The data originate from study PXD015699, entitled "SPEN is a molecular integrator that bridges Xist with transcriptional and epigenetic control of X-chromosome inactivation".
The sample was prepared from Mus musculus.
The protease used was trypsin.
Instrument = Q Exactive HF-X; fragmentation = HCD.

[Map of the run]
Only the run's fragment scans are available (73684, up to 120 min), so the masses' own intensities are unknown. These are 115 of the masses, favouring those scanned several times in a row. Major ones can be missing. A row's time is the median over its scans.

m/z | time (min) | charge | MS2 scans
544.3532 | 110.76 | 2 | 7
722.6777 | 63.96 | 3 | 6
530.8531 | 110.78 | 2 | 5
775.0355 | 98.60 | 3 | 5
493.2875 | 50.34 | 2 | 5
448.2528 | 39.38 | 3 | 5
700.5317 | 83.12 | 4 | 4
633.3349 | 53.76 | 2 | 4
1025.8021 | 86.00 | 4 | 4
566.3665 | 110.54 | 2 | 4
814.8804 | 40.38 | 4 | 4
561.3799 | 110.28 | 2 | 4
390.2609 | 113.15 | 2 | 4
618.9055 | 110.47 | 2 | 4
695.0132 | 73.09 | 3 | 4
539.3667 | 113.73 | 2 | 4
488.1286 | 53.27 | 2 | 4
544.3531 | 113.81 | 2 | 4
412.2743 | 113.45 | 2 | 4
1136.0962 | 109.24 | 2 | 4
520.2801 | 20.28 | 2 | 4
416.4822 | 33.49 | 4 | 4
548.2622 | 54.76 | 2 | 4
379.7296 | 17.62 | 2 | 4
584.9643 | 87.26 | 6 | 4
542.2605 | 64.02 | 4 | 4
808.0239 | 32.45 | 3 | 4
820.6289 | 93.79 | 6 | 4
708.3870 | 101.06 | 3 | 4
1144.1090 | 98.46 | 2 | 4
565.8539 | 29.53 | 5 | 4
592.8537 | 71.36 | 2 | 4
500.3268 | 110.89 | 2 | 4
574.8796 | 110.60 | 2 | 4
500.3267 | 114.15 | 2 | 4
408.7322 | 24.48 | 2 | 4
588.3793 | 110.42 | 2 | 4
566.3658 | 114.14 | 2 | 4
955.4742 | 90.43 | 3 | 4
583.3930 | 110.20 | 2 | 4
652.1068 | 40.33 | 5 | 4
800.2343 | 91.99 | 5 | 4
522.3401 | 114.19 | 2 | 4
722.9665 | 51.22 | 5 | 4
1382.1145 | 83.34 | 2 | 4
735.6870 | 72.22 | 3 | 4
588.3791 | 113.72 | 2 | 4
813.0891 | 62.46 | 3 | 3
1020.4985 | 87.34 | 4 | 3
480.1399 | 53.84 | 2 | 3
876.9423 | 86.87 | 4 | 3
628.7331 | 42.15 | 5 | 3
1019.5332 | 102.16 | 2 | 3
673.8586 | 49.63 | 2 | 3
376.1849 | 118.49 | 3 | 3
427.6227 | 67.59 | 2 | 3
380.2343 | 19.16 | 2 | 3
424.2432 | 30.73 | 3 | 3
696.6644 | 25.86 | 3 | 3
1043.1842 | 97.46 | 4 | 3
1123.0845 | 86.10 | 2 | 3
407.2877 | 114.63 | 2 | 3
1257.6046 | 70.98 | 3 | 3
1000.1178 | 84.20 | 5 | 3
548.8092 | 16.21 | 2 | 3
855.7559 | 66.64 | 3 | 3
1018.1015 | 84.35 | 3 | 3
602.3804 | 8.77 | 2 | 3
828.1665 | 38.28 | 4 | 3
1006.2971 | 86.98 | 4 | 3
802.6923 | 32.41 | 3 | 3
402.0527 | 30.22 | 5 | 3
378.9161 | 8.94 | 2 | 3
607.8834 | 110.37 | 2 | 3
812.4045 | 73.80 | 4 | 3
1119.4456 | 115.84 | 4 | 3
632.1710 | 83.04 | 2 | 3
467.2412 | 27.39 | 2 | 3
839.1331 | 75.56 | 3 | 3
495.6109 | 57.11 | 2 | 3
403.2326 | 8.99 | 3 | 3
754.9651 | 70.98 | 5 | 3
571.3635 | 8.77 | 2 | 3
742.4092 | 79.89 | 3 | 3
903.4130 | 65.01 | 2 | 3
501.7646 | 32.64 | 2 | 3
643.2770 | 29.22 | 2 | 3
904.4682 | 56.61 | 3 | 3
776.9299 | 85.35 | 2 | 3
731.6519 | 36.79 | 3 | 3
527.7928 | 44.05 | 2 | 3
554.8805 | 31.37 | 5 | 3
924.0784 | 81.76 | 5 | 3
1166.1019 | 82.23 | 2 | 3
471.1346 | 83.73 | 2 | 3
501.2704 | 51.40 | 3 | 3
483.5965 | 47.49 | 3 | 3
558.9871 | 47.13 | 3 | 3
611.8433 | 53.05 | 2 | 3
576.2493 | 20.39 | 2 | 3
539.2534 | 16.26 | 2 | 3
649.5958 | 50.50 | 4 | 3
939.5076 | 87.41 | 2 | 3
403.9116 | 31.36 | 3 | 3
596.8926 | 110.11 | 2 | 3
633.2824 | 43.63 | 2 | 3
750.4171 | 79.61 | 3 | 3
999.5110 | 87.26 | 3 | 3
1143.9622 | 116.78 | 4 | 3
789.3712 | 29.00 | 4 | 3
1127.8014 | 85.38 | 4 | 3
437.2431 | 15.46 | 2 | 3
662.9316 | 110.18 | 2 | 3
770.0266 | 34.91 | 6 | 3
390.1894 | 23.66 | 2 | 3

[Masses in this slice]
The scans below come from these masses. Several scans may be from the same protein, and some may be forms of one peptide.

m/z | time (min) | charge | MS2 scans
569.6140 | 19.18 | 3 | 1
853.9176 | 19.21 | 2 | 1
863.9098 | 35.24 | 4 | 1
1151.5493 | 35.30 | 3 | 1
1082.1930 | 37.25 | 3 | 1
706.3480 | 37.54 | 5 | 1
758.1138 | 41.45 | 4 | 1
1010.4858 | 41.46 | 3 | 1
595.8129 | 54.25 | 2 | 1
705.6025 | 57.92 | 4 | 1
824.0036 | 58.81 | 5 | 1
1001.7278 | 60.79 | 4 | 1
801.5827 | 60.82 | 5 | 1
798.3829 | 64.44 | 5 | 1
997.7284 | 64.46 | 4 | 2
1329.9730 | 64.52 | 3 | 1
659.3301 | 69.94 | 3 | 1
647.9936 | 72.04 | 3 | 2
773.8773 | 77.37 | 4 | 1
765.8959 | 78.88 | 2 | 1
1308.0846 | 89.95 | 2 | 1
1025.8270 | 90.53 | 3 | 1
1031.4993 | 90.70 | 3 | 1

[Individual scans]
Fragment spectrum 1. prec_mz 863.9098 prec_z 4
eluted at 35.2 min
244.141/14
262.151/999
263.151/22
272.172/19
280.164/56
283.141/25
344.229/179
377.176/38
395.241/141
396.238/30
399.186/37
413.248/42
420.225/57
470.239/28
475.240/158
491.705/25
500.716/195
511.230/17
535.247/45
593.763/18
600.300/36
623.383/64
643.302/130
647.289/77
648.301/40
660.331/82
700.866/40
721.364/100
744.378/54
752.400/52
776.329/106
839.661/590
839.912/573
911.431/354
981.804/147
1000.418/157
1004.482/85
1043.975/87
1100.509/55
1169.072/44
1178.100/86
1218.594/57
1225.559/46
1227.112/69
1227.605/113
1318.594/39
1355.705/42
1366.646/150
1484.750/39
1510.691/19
ID: KSKS(+79.97)PIPGQSYLGTERPSSVSSVHSEGDYHR, 0.85
Source protein: Nuclear receptor corepressor 1 (Ncor1, Q60974)
Annotated peaks: PGQ internal (283.141), b3 (344.229), b4-H3PO4 (413.248), ERPS internal (470.239), y3 (475.240), y8-H2O(2+) (491.705), y8(2+) (500.716), b4 (511.230), y10(2+) (593.763), b6-H3PO4 (623.383), y5 (647.289), b6 (721.364), y6 (776.329), y25(3+) (911.431), y8 (1000.418), y19(2+) (1043.975), y20(2+) (1100.509), b22-NH3(2+) (1169.072), b23-H3PO4(2+) (1178.100), b23-NH3(2+) (1218.594), y22(2+) (1225.559), b23(2+) (1227.112), b23(2+) 13C (1227.605), y25(2+) (1366.646)

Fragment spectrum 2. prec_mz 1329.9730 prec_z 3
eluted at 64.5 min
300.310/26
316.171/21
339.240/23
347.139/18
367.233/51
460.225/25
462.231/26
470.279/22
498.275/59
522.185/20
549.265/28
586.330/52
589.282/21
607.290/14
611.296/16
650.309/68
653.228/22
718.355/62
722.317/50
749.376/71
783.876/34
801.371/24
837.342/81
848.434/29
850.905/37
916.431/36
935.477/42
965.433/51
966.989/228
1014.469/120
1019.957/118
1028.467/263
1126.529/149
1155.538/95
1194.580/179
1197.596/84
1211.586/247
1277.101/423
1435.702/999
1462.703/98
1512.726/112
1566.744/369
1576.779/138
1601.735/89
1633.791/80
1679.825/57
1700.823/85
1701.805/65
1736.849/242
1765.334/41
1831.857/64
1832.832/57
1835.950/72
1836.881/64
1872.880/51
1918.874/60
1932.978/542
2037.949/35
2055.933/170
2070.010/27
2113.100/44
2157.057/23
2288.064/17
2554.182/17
ID: ALMGSFDDKVEDHGVVMSHPVGIMPGSASTSVVTSSEAR, 0.99
Source protein: Nuclear receptor corepressor 1 (Ncor1, Q60974)
Annotated peaks: b3 (316.171), PVGI internal (367.233), b5 (460.225), y4 (462.231), PVGIM internal (498.275), y5 (549.265), b6-H2O (589.282), b6 (607.290), y6 (650.309), y15(2+) (718.355), b7 (722.317), y7 (749.376), y16(2+) (783.876), b15(2+) (801.371), b8 (837.342), y8 (848.434), b16(2+) (850.905), b17(2+) (916.431), y9 (935.477), b9 (965.433), y20(2+) (966.989), b19-NH3(2+) (1019.957), b19(2+) (1028.467), b21(2+) (1126.529), y12 (1194.580), b23(2+) (1211.586), b24(2+) (1277.101), y15 (1435.702), y29(2+) (1462.703), y16 (1566.744), b15 (1601.735), y32(2+) (1633.791), y17 (1679.825), b16 (1700.823), y18 (1736.849), b17 (1831.857), y19 (1835.950), y36(2+) (1836.881), b18 (1918.874), y20 (1932.978), b19-H2O (2037.949), b19 (2055.933), y21 (2070.010), y22 (2157.057), y23 (2288.064)

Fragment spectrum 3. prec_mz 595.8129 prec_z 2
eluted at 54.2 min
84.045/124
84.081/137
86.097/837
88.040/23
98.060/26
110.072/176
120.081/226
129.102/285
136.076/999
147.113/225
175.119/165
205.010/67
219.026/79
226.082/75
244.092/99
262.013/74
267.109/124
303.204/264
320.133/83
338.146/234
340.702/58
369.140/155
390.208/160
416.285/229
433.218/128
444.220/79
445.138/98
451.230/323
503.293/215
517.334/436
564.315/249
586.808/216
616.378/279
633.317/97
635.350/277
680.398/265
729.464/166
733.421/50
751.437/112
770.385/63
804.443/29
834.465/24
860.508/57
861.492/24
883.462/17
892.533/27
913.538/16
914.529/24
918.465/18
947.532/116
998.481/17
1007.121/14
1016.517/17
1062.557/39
ID: QDSMLLLSQR, 0.99
Source protein: Nuclear receptor corepressor 1 (Ncor1, Q60974)
Annotated peaks: Q-NH3 immonium (84.045), L/I immonium (86.097), D immonium (88.040), y1 (175.119), b2-H2O (226.082), b2 (244.092), y3 (390.208), b4-NH3 (445.138), y4 (503.293), precursor-H2O(2+) (586.808), y5 (616.378), y6 (729.464), y7 (860.508), y8 (947.532), b9 (1016.517), y9 (1062.557)

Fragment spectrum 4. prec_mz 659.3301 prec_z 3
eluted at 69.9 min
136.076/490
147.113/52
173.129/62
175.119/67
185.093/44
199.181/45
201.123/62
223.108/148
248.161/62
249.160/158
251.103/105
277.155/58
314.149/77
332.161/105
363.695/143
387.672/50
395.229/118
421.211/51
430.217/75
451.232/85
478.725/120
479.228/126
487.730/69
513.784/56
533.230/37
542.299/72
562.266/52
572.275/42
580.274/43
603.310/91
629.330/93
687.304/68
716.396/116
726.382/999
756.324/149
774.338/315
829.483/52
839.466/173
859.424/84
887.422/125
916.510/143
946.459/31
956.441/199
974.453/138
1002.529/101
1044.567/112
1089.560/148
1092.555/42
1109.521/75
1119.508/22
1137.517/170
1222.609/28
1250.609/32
ID: SDSRSPGSISYLPSFFTK, 0.99
Source protein: Nuclear receptor corepressor 1 (Ncor1, Q60974)
Annotated peaks: Y immonium (136.076), y1 (147.113), SI-CO internal (173.129), SP internal (185.093), SI internal (201.123), SY-CO internal (223.108), y2 (248.161), YL-CO internal (249.160), SY internal (251.103), YL internal (277.155), PSF-H2O internal (314.149), PSF internal (332.161), y6(2+) (363.695), b8(2+) (387.672), y3 (395.229), b10-H2O(2+) (478.725), PSFF internal (479.228), b10(2+) (487.730), b5 (533.230), y4 (542.299), PSFFT internal (580.274), y5 (629.330), b7 (687.304), y6 (726.382), b8-H2O (756.324), b8 (774.338), y7 (839.466), a9 (859.424), b9 (887.422), a10 (946.459), b10-H2O (956.441), b10 (974.453), y8 (1002.529), y9 (1089.560), a11 (1109.521), b11-H2O (1119.508), b11 (1137.517), a12 (1222.609), b12 (1250.609)

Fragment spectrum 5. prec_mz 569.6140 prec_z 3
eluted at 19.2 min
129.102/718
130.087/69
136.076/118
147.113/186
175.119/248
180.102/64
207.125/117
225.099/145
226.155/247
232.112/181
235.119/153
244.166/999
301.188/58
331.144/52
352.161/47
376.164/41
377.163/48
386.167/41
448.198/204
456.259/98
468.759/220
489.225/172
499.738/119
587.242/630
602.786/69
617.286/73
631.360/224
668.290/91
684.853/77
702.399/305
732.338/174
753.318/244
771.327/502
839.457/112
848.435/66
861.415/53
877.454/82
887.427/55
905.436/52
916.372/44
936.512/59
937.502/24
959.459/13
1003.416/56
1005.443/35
ID: RDEGEPSPHAGVCKPK, 0.99
Source protein: Nuclear receptor corepressor 1 (Ncor1, Q60974)
Annotated peaks: y1-H2O (129.102), y1-NH3 (130.087), y1 (147.113), PH-CO internal (207.125), y2-H2O (226.155), CK internal (232.112), PH internal (235.119), y2 (244.166), AGVC internal (331.144), b7-H2O(2+) (377.163), b7(2+) (386.167), y9(2+) (468.759), b5 (587.242), y6 (631.360), b13(2+) (668.290), y7 (702.399), b14(2+) (732.338), b7-H2O (753.318), b7 (771.327), y8 (839.457), y9 (936.512), b9 (1005.443)

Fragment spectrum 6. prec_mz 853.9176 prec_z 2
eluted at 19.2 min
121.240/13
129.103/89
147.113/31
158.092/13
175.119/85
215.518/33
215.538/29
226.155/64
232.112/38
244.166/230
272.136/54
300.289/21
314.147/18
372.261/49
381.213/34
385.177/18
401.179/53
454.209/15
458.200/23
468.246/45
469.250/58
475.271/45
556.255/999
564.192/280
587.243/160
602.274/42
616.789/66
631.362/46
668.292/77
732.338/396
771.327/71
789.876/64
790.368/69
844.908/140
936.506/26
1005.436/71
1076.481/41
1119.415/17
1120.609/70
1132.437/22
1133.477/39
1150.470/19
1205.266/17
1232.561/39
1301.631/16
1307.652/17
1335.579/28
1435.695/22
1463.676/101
Same neutral mass as scan 5, in a different charge state and at about the same time. The peaks in common include scan 5's b7, b9, b13(2+), b14(2+), y1, y2, y6 and y9.
ID: RDEGEPSPHAGVCKPK, 0.99
Source protein: Nuclear receptor corepressor 1 (Ncor1, Q60974)
Annotated peaks: y1-H2O (129.103), y1 (147.113), y2-H2O (226.155), CK internal (232.112), y2 (244.166), b2 (272.136), y3 (372.261), b3 (401.179), b4 (458.200), y4 (475.271), b5 (587.243), b12(2+) (616.789), y6 (631.362), b13(2+) (668.292), b14(2+) (732.338), b7 (771.327), precursor-H2O(2+) (844.908), y9 (936.506), b9 (1005.436), b10 (1076.481), y11 (1120.609), b12 (1232.561), b13 (1335.579), y14 (1435.695), b14 (1463.676)

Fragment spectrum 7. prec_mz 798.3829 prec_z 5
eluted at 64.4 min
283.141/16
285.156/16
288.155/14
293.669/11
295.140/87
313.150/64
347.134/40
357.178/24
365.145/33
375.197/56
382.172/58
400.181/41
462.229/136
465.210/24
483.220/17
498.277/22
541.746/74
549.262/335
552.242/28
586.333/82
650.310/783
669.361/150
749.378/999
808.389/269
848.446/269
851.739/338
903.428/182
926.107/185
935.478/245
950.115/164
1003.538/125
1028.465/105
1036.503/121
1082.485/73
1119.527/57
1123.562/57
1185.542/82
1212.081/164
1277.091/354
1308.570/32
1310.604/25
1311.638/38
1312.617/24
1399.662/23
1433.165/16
The same neutral mass as scan 2, at another charge and at about the same time. Shared peaks include scan 2's b19(2+), b24(2+), y4, y5, y6, y7, y8 and y9.
ID: ALMGSFDDKVEDHGVVMSHPVGIMPGSASTSVVTSSEAR, 0.90
Source protein: Nuclear receptor corepressor 1 (Ncor1, Q60974)
Annotated peaks: TSV internal (288.155), PGSA internal (313.150), y3 (375.197), PGSAS internal (400.181), y4 (462.229), b9(2+) (483.220), PVGIM internal (498.277), y5 (549.262), y6 (650.310), y7 (749.378), y8 (848.446), b24(3+) (851.739), y9 (935.478), b19(2+) (1028.465), y11 (1123.562), b24(2+) (1277.091), b12 (1308.570), b28(2+) (1433.165)

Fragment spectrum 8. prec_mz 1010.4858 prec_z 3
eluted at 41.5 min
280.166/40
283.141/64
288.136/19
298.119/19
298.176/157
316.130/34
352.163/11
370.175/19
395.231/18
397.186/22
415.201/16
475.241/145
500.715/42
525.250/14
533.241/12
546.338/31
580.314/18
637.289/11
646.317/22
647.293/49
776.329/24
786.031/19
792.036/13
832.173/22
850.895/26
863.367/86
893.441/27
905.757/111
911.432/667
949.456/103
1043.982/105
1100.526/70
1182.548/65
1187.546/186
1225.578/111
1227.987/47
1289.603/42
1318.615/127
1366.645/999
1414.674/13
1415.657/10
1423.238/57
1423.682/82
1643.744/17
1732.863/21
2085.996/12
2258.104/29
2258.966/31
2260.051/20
Relative to scan 1, the neutral mass is about 423.17 Da lighter. The peaks in common include scan 1's y5, y6, y8(2+), y19(2+), y20(2+), y22(2+), y25(2+) and y25(3+).
ID: SPIPGQSYLGTERPSSVSSVHSEGDYHR, 0.90
Source protein: Nuclear receptor corepressor 1 (Ncor1, Q60974)
Annotated peaks: b3-H2O (280.166), PGQ internal (283.141), b3 (298.176), PGQS internal (370.175), b4 (395.231), y3 (475.241), y8(2+) (500.715), b6 (580.314), y11(2+) (637.289), PGQSYL internal (646.317), y5 (647.293), y6 (776.329), y7 (863.367), y25(3+) (911.432), y19(2+) (1043.982), y20(2+) (1100.526), y22(2+) (1225.578), y23(2+) (1289.603), y25(2+) (1366.645), y26-NH3(2+) (1414.674), y15 (1643.744)

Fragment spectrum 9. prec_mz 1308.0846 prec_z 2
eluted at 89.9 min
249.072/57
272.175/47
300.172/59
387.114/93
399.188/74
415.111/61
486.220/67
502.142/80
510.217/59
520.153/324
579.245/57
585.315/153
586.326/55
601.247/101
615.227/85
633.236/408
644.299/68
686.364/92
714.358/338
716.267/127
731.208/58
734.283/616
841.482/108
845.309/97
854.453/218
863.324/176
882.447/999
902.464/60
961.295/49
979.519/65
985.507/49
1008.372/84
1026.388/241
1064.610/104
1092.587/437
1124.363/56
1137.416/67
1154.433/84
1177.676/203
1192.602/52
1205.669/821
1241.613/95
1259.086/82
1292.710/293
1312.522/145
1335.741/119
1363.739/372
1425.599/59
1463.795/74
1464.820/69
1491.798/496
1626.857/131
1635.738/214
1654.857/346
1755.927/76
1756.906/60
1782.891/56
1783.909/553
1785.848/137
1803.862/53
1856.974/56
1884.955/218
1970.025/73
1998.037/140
ID: IWEREPAPLLSAQYETLS(+79.97)DSDD, 0.75; else IWEREPAPLLSAQYETLSDS(+79.97)DD, 0.20
Source protein: Nuclear receptor corepressor 1 (Ncor1, Q60974)
Annotated peaks for the leading candidate: y2 (249.072), a2 (272.175), b2 (300.172), y5-H3PO4 (520.153), b4 (585.315), y6-H3PO4 (633.236), a5 (686.364), b5 (714.358), y6 (731.208), y7-H3PO4 (734.283), a7 (854.453), y8-H3PO4 (863.324), b7 (882.447), y8 (961.295), y9-H3PO4 (1026.388), b9 (1092.587), y9 (1124.363), a10 (1177.676), b10 (1205.669), precursor-H3PO4(2+) (1259.086), b11 (1292.710), y12-H3PO4 (1312.522), a12 (1335.741), b12 (1363.739), y13-H3PO4 (1425.599), a13 (1463.795), b13 (1491.798), a14 (1626.857), y15-H3PO4 (1635.738), b14 (1654.857), b15 (1783.909), b16 (1884.955), b17 (1998.037)

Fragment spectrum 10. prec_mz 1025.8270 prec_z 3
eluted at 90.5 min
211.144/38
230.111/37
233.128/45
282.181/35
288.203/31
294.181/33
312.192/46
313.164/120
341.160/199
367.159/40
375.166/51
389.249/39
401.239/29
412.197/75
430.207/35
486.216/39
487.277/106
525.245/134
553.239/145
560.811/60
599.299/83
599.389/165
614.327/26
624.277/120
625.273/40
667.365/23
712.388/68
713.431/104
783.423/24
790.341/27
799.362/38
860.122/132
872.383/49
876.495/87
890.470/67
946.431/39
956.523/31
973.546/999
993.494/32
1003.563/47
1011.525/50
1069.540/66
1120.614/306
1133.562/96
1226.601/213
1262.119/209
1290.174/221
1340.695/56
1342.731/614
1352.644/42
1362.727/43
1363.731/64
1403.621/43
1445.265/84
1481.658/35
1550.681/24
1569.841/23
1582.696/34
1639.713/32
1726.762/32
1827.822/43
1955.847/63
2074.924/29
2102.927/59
ID: (-17.03)-QTPGWAWEDRPSSTGSTQFPYNPLTIR, 0.99
Source protein: Nuclear receptor corepressor 1 (Ncor1, Q60974)
Annotated peaks: PL internal (211.144), y2 (288.203), PLT-H2O internal (294.181), PLT internal (312.192), PGW internal (341.160), b4 (367.159), PYN internal (375.166), y3 (389.249), PGWA internal (412.197), y8(2+) (487.277), a5 (525.245), b5 (553.239), y9(2+) (560.811), y5 (599.389), b6 (624.277), y6 (713.431), y7 (876.495), y8-NH3 (956.523), y8 (973.546), y18(2+) (1011.525), y9 (1120.614), y20(2+) (1133.562), y21(2+) (1226.601), y22(2+) (1262.119), b13 (1481.658), b14 (1582.696), b15 (1639.713), b16 (1726.762), b18 (1955.847), a19 (2074.924), b19 (2102.927)

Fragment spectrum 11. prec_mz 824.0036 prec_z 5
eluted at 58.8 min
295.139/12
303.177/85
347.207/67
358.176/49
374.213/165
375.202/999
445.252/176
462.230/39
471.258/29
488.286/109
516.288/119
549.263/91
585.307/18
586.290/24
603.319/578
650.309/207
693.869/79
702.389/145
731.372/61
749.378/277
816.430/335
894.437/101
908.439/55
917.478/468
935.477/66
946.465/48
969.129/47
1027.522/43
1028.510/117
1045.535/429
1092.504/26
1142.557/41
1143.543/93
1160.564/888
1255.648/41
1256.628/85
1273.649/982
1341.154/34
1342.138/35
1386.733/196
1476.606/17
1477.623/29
Relative to scan 2, this peptide measures about 128.08 Da heavier. The peaks in common include that scan's y4, y5, y6, y7 and y9. Shifted by that mass, divided by the ion's charge: scan 2's b19(2+) to 1092.504 (b20(2+) here), b24(2+) to 1341.154 (b25(2+) here).
ID: KALMGSFDDKVEDHGVVMSHPVGIMPGSASTSVVTSSEAR, 0.60
Source protein: Nuclear receptor corepressor 1 (Ncor1, Q60974), if the peptide is right
Annotated peaks: y3-NH3 (358.176), y3 (375.202), y4 (462.230), y5 (549.263), y6 (650.309), y7-H2O (731.372), y7 (749.378), b25(3+) (894.437), y9-H2O (917.478), y9 (935.477), b20(2+) (1092.504), b25(2+) (1341.154)

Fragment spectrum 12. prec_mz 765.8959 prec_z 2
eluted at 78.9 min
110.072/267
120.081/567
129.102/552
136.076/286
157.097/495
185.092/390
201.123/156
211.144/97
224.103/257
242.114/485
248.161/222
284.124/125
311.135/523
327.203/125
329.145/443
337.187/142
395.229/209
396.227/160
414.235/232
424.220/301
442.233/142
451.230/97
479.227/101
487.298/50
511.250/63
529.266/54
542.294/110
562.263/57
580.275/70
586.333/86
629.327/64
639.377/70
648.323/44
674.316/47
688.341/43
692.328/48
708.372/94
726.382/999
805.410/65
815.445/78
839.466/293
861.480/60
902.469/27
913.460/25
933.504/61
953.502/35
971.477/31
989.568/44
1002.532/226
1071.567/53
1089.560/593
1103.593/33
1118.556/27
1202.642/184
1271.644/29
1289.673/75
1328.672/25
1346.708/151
Against scan 4, this peptide measures about 445.19 Da lighter. The peaks in common include that scan's y2, y3, y4, y5, y6, y7, y8 and y9. Shifted by that mass: scan 4's b7 to 242.114 (b3 here), b8 to 329.145 (b4 here), b9 to 442.233 (b5 here), b10 to 529.266 (b6 here), b11 to 692.328 (b7 here).
ID: SPGSISYLPSFFTK, 0.99
Source protein: Nuclear receptor corepressor 1 (Ncor1, Q60974)
Annotated peaks: F immonium (120.081), y1-H2O (129.102), Y immonium (136.076), a2 (157.097), b2 (185.092), SI internal (201.123), LP internal (211.144), b3-H2O (224.103), b3 (242.114), y2 (248.161), b4-H2O (311.135), b4 (329.145), y3 (395.229), a5 (414.235), b5-H2O (424.220), b5 (442.233), PSFF internal (479.227), b6-H2O (511.250), b6 (529.266), y4 (542.294), PSFFT internal (580.275), y5 (629.327), b7-H2O (674.316), b7 (692.328), y6-H2O (708.372), y6 (726.382), b8 (805.410), y7 (839.466), b9 (902.469), b10-H2O (971.477), y8 (1002.532), y9 (1089.560), b11-H2O (1118.556), y10 (1202.642), y11 (1289.673), y12-H2O (1328.672), y12 (1346.708)

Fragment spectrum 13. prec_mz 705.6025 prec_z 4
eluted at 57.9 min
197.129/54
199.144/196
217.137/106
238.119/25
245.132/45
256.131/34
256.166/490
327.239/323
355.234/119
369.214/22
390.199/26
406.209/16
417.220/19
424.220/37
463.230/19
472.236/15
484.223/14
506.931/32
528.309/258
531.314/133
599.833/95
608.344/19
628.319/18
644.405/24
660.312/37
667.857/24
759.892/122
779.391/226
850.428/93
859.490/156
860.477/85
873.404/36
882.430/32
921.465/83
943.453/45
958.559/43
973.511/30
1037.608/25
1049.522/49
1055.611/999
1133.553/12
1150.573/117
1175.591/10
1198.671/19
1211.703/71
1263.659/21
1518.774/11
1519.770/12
ID: MLSSTPPTQIACAPSAITQAAPHQQNR, 0.90
Source protein: Nuclear receptor corepressor 1 (Ncor1, Q60974)
Annotated peaks: a2 (217.137), APS-H2O internal (238.119), b2 (245.132), APS internal (256.131), PSAI internal (369.214), y6(2+) (390.199), y3 (417.220), PPTQ internal (424.220), y14(3+) (506.931), PPTQIA internal (608.344), y14(2+) (759.892), y6 (779.391), y7 (850.428), y17(2+) (882.430), y8 (921.465), b9 (943.453), y9 (1049.522), y10-NH3 (1133.553), y10 (1150.573), y11 (1263.659), y14 (1518.774), y14 13C (1519.770)
Probable second peptide in the scan: VVGVPVGSALPSTVK, charge 2, m/z 705.42; its peaks: b2 (199.144), b3 (256.166), b4 (355.234), y5 (531.314), y9 (859.490), y10 (958.559), y11 (1055.611), y13 (1211.703)

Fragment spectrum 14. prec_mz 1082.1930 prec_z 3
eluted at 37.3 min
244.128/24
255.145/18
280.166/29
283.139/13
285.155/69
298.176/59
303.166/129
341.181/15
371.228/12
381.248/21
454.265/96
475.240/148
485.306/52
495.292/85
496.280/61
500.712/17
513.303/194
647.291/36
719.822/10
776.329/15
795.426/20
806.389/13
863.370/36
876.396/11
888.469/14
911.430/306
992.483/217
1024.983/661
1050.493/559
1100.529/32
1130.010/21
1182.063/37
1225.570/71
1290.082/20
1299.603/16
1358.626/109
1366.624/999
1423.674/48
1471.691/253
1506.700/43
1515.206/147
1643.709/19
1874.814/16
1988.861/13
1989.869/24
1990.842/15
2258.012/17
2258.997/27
Relative to scan 8, this peptide measures about 215.12 Da heavier. Recurring here: that scan's y5, y6, y7, y8(2+), y15, y20(2+), y22(2+) and y25(2+). Moved by the same mass: scan 8's b3 to 513.303 (b5 here), b6 to 795.426 (b8 here).
ID: SKSPIPGQSYLGTERPSSVSSVHSEGDYHR, 0.90
Source protein: Nuclear receptor corepressor 1 (Ncor1, Q60974)
Annotated peaks: SPI-H2O internal (280.166), PGQ internal (283.139), b3-H2O (285.155), SPI internal (298.176), b3 (303.166), y3 (475.240), a5 (485.306), b5-H2O (495.292), b5-NH3 (496.280), y8(2+) (500.712), b5 (513.303), y5 (647.291), y6 (776.329), b8 (795.426), y7 (863.370), y20(2+) (1100.529), y21(2+) (1182.063), y22(2+) (1225.570), y25(2+) (1366.624), y27(2+) (1471.691), y28-NH3(2+) (1506.700), y28(2+) (1515.206), y15 (1643.709)

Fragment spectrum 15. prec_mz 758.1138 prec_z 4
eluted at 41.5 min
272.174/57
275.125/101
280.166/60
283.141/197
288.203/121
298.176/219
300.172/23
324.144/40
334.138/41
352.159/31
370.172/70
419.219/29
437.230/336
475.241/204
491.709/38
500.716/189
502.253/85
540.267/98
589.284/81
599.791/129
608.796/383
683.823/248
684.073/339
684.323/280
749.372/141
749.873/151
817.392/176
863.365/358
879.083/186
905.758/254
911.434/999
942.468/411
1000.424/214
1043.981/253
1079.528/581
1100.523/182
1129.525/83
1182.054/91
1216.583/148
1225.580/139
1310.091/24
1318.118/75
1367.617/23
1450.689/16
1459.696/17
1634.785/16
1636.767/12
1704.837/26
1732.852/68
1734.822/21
The same neutral mass as scan 8, at another charge and at about the same time. Recurring here: that scan's b3, y3, y7, y8(2+), y19(2+), y20(2+), y22(2+) and y25(3+).
ID: SPIPGQSYLGTERPSSVSSVHSEGDYHR, 0.90
Source protein: Nuclear receptor corepressor 1 (Ncor1, Q60974)
Annotated peaks: b3-H2O (280.166), PGQ internal (283.141), b3 (298.176), PGQS internal (370.172), y3 (475.241), y8-H2O(2+) (491.709), y8(2+) (500.716), y25(4+) (683.823), y25(4+) 13C (684.073), y25(4+) 13C2 (684.323), y7 (863.365), y24(3+) (879.083), y25(3+) (911.434), y8 (1000.424), y19(2+) (1043.981), y20(2+) (1100.523), y21(2+) (1182.054), y22(2+) (1225.580), y24(2+) (1318.118)

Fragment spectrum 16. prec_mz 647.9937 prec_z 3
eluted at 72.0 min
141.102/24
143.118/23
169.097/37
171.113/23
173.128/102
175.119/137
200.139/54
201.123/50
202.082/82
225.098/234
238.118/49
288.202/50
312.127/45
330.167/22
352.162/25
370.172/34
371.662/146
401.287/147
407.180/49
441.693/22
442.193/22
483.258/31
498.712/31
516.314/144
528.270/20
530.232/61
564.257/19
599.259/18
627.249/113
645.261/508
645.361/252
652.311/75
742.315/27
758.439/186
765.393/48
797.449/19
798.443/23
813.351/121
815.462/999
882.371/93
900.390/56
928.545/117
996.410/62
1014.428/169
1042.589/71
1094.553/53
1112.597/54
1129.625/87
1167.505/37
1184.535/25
ID: SHSFADPASNLGLEDIIR, 0.99
Source protein: Nuclear receptor corepressor 1 (Ncor1, Q60974)
Annotated peaks: PA-CO internal (141.102), LG-CO internal (143.118), PA internal (169.097), LG internal (171.113), y1 (175.119), SN internal (202.082), b2 (225.098), y2 (288.202), b3 (312.127), PASN internal (370.172), b7(2+) (371.662), y3 (401.287), b8(2+) (407.180), b9-H2O(2+) (441.693), b9-H2O(2+) 13C (442.193), PASNL internal (483.258), b10-H2O(2+) (498.712), y4 (516.314), b5 (530.232), b11(2+) (564.257), b6-H2O (627.249), b6 (645.261), y5 (645.361), b7 (742.315), y6 (758.439), y7-H2O (797.449), y7-NH3 (798.443), b8 (813.351), y7 (815.462), b9-H2O (882.371), b9 (900.390), y8 (928.545), b10-H2O (996.410), b10 (1014.428), y9 (1042.589), y10-NH3 (1112.597), y10 (1129.625), b12-NH3 (1167.505), b12 (1184.535)

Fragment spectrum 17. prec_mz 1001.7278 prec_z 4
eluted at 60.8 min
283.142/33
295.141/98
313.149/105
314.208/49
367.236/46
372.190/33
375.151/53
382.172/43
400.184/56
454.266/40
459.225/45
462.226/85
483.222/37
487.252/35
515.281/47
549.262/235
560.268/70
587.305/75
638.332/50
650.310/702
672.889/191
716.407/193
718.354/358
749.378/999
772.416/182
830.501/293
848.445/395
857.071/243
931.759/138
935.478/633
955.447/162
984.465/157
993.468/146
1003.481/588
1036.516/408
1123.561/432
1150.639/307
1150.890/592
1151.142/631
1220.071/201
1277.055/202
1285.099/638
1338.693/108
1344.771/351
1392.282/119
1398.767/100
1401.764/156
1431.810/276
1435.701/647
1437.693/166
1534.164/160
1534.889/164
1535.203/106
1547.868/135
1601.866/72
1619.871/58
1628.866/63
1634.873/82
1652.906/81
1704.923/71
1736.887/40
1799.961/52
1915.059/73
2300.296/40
Against scan 2, the neutral mass is about 15.98 Da heavier. The peaks in common include scan 2's y4, y5, y6, y7, y8, y9, y15 and y15(2+). Moved by the same mass, divided by the ion's charge: that scan's b24(2+) to 1285.099.
ID: ALMGSFDDKVEDHGVVM(+15.99)SHPVGIMPGSASTSVVTSSEAR, 0.50; else ALMGSFDDKVEDHGVVMSHPVGIM(+15.99)PGSASTSVVTSSEAR, 0.30; else ALM(+15.99)GSFDDKVEDHGVVMSHPVGIMPGSASTSVVTSSEAR, 0.05
Source protein: Nuclear receptor corepressor 1 (Ncor1, Q60974)
Annotated peaks for the leading candidate: PGSA internal (313.149), PVGI internal (367.236), SSEA internal (375.151), PGSAS internal (400.184), y4 (462.226), b9(2+) (483.222), y5 (549.262), y6 (650.310), y15(2+) (718.354), y7 (749.378), y8 (848.445), b24(3+) (857.071), y9 (935.478), y10 (1036.516), y11 (1123.561), b24(2+) (1285.099), y15 (1435.701), b30(2+) (1535.203)

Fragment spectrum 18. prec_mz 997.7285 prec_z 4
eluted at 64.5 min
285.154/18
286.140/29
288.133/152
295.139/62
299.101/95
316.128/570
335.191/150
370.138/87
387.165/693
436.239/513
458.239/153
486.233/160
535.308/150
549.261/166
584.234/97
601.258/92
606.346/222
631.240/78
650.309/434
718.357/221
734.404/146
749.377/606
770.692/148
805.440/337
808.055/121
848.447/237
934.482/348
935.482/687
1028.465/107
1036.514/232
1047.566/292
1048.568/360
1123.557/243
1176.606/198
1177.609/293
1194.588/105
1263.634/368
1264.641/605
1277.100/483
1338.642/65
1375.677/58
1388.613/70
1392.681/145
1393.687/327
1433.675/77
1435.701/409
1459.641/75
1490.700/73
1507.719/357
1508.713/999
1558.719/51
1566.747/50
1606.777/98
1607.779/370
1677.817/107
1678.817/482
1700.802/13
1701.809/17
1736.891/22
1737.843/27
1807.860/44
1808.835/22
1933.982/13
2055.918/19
The same neutral mass as scan 7, in a different charge state and at about the same time. The peaks in common include scan 7's b19(2+), b24(2+), y5, y6, y7, y8, y9 and y11.
ID: ALMGSFDDKVEDHGVVMSHPVGIMPGSASTSVVTSSEAR, 0.90
Source protein: Nuclear receptor corepressor 1 (Ncor1, Q60974)
Annotated peaks: y5 (549.261), y6 (650.309), y15(2+) (718.357), y7 (749.377), b23(3+) (808.055), y8 (848.447), y9 (935.482), b19(2+) (1028.465), y10 (1036.514), y11 (1123.557), y12 (1194.588), b24(2+) (1277.100), y14 (1338.642), y15 (1435.701), y16 (1566.747), b16 (1700.802), b16 13C (1701.809), b19 (2055.918)
Probable second peptide in the scan: WEAVDESELEAQAVTTSK, charge 2, m/z 996.97; its peaks: b2 (316.128), y3 (335.191), b3 (387.165), y4 (436.239), b4 (486.233), y5 (535.308), b5 (601.258), y6 (606.346), y7 (734.404), y8 (805.440), y9 (934.482), y10 (1047.566), y11 (1176.606), y12 (1263.634), y13 (1392.681), y14 (1507.719), y15 (1606.777), y16 (1677.817)

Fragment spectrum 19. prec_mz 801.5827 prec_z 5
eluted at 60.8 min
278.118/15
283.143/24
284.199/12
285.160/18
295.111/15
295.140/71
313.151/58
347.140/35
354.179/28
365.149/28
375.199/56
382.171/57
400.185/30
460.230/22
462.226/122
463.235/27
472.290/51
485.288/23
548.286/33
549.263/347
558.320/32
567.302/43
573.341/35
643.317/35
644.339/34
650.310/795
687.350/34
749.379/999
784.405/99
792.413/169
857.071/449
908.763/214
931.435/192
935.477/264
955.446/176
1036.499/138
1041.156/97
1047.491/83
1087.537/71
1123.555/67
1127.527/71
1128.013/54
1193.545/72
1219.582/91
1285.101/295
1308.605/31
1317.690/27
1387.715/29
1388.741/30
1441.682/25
Compared with scan 2, this peptide measures about 15.98 Da heavier. Recurring here: that scan's b5, y4, y5, y6, y7 and y9. Shifted by that mass, divided by the ion's charge: that scan's b23(2+) to 1219.582, b24(2+) to 1285.101.
ID: ALMGSFDDKVEDHGVVM(+15.99)SHPVGIMPGSASTSVVTSSEAR, 0.70; else ALMGSFDDKVEDHGVVMSHPVGIM(+15.99)PGSASTSVVTSSEAR, 0.15
Source protein: Nuclear receptor corepressor 1 (Ncor1, Q60974)
Annotated peaks for the leading candidate: PGSA internal (313.151), y3 (375.199), PGSAS internal (400.185), b5 (460.230), y4 (462.226), y5 (549.263), y6 (650.310), y7 (749.379), b24(3+) (857.071), y9 (935.477), b10-NH3 (1047.491), y11 (1123.555), b11 (1193.545), b23(2+) (1219.582), b24(2+) (1285.101)

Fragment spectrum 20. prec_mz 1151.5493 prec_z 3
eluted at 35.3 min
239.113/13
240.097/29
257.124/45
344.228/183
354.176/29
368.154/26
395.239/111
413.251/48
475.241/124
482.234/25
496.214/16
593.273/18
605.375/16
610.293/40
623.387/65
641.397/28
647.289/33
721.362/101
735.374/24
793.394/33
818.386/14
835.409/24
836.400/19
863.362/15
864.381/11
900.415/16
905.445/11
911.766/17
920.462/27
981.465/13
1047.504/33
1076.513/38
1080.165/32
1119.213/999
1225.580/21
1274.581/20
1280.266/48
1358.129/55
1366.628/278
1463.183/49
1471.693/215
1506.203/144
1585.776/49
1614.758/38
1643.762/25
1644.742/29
Same neutral mass as scan 1, in a different charge state and at about the same time. The peaks in common include scan 1's b3, b6, y3, y5, y22(2+) and y25(2+).
ID: KSKS(+79.97)PIPGQSYLGTERPSSVSSVHSEGDYHR, 0.85
Source protein: Nuclear receptor corepressor 1 (Ncor1, Q60974)
Annotated peaks: b3 (344.228), b4-H3PO4 (413.251), y3 (475.241), b6-H3PO4 (623.387), y5 (647.289), b6 (721.362), b15-H2O(2+) (818.386), y7 (863.362), y16(2+) (900.415), b16(2+) (905.445), y22(2+) (1225.580), y25-NH3(2+) (1358.129), y25(2+) (1366.628), y27-NH3(2+) (1463.183), y27(2+) (1471.693), y28-H3PO4(2+) (1506.203)

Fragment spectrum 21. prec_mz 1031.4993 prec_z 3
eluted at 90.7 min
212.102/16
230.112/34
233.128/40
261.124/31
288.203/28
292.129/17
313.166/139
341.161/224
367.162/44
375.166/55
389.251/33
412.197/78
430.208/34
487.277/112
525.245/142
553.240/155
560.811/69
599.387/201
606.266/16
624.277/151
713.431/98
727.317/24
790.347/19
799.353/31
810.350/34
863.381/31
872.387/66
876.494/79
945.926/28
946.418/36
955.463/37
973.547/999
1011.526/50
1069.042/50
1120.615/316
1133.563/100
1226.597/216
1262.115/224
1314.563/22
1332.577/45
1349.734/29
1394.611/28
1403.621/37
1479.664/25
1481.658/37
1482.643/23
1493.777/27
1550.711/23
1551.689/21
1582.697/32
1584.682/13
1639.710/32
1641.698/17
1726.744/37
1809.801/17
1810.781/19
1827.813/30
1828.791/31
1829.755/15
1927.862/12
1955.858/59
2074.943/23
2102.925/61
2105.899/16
Against scan 10, this peptide measures about 17.02 Da heavier. The peaks in common include scan 10's y8, y8(2+), y9, y9(2+), y18(2+), y20(2+), y21(2+) and y22(2+).
ID: QTPGWAWEDRPSSTGSTQFPYNPLTIR, 0.99
Source protein: Nuclear receptor corepressor 1 (Ncor1, Q60974)
Annotated peaks: b2-H2O (212.102), b2 (230.112), PY-CO internal (233.128), PY internal (261.124), y2 (288.203), PGW internal (341.161), b4-NH3 (367.162), PYN internal (375.166), y3 (389.251), PGWA internal (412.197), y8(2+) (487.277), b5-NH3 (553.240), y9(2+) (560.811), y5 (599.387), b6-NH3 (624.277), y6 (713.431), PGWAWE internal (727.317), b7-NH3 (810.350), b16-H2O(2+) (863.381), b16(2+) (872.387), y7 (876.494), y8 (973.547), y18(2+) (1011.526), y19(2+) (1069.042), y9 (1120.615), y20(2+) (1133.563), y21(2+) (1226.597), y22(2+) (1262.115), y11 (1349.734), b12-NH3 (1394.611), b13-NH3 (1481.658), y13 (1493.777), b14-NH3 (1582.697), b15-NH3 (1639.710), b16-NH3 (1726.744), b18-NH3 (1955.858), b19-NH3 (2102.925)

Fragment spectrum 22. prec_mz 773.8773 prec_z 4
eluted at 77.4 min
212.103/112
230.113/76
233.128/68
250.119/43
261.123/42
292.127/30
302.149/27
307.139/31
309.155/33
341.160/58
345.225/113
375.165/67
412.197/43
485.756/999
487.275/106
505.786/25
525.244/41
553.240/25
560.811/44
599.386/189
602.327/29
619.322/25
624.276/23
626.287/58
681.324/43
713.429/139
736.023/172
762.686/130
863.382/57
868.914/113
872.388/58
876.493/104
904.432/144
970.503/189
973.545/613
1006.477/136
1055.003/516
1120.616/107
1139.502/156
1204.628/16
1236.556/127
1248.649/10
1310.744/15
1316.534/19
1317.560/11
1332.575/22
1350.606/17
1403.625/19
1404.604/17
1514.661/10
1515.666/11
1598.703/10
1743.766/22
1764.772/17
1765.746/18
The same neutral mass as scan 21, at another charge, but 13 min earlier. The peaks in common include that scan's b16(2+), y5, y6, y7, y8, y8(2+), y9 and y9(2+).
ID: QTPGWAWEDRPSSTGSTQFPYNPLTIR, 0.90
Source protein: Nuclear receptor corepressor 1 (Ncor1, Q60974)
Annotated peaks: b2-H2O (212.103), b2 (230.113), b3-H2O (309.155), PGW internal (341.160), PYN internal (375.165), PGWA internal (412.197), y8(2+) (487.275), b5-NH3 (553.240), y9(2+) (560.811), y5 (599.386), b6-NH3 (624.276), y6 (713.429), b16-H2O(2+) (863.382), b16(2+) (872.388), y7 (876.493), y8 (973.545), y9 (1120.616), b16 (1743.766)

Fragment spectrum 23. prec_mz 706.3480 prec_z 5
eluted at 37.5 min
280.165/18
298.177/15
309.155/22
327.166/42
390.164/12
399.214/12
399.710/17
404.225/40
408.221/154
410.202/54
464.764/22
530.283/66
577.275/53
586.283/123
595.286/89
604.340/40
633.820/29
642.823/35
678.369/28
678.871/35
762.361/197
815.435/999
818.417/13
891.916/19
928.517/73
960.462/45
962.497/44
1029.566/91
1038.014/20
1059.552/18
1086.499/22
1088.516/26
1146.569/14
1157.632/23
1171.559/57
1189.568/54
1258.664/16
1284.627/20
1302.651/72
ID: GSRPGKS(+79.97)PERSHIPSEPYEPISPPQGPAVHEK, 0.25; else GSRPGKSPERSHIPS(+79.97)EPYEPISPPQGPAVHEK, 0.10; else GSRPGKSPERS(+79.97)HIPSEPYEPISPPQGPAVHEK, 0.10; else GS(+79.97)RPGKSPERSHIPSEPYEPISPPQGPAVHEK, 0.05
Source protein: Nuclear receptor corepressor 1 (Ncor1, Q60974), if the peptide is right
Annotated peaks for the leading candidate: y10(2+) (530.283), y13(2+) (678.871), b16(2+) (891.916), y9 (962.497), y10 (1059.552), b19(2+) (1086.499), y11 (1146.569), b12-H3PO4 (1258.664)

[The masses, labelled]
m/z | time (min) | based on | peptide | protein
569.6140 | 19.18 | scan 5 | RDEGEPSPHAGVCKPK | Ncor1
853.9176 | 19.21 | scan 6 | RDEGEPSPHAGVCKPK | Ncor1
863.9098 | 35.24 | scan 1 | KSKS(+79.97)PIPGQSYLGTERPSSVSSVHSEGDYHR | Ncor1
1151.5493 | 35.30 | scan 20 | KSKS(+79.97)PIPGQSYLGTERPSSVSSVHSEGDYHR | Ncor1
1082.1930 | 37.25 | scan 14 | SKSPIPGQSYLGTERPSSVSSVHSEGDYHR | Ncor1
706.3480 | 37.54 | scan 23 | GSRPGKS(+79.97)PERSHIPSEPYEPISPPQGPAVHEK (only a guess) | Ncor1, if the peptide is right
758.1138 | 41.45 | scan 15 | SPIPGQSYLGTERPSSVSSVHSEGDYHR | Ncor1
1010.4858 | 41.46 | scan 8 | SPIPGQSYLGTERPSSVSSVHSEGDYHR | Ncor1
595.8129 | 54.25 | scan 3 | QDSMLLLSQR | Ncor1
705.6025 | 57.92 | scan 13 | MLSSTPPTQIACAPSAITQAAPHQQNR | Ncor1
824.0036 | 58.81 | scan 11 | KALMGSFDDKVEDHGVVMSHPVGIMPGSASTSVVTSSEAR (uncertain) | Ncor1, if the peptide is right
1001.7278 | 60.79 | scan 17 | ALMGSFDDKVEDHGVVM(+15.99)SHPVGIMPGSASTSVVTSSEAR (site uncertain) | Ncor1
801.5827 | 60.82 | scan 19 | ALMGSFDDKVEDHGVVM(+15.99)SHPVGIMPGSASTSVVTSSEAR (site uncertain) | Ncor1
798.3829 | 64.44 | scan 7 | ALMGSFDDKVEDHGVVMSHPVGIMPGSASTSVVTSSEAR | Ncor1
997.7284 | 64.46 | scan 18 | ALMGSFDDKVEDHGVVMSHPVGIMPGSASTSVVTSSEAR | Ncor1
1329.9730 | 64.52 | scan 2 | ALMGSFDDKVEDHGVVMSHPVGIMPGSASTSVVTSSEAR | Ncor1
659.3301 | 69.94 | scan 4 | SDSRSPGSISYLPSFFTK | Ncor1
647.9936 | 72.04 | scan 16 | SHSFADPASNLGLEDIIR | Ncor1
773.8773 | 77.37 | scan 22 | QTPGWAWEDRPSSTGSTQFPYNPLTIR | Ncor1
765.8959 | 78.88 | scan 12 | SPGSISYLPSFFTK | Ncor1
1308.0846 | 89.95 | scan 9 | IWEREPAPLLSAQYETLS(+79.97)DSDD (site uncertain) | Ncor1
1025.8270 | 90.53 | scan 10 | (-17.03)-QTPGWAWEDRPSSTGSTQFPYNPLTIR | Ncor1
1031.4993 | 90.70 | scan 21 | QTPGWAWEDRPSSTGSTQFPYNPLTIR | Ncor1

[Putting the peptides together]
- Scans 1, 2, 3, 4, 5, 6, 7, 8, 9, 10, 12, 13, 14, 15, 16, 17, 18, 19, 20, 21 and 22: 12 peptides of Nuclear receptor corepressor 1 (Ncor1, Q60974). These scans cover residues 2176-2185, 2194-2211, 2265-2282, 2284-2338 and 2347-2453 of its 2453 residues. Scans 11 and 23 may belong here too.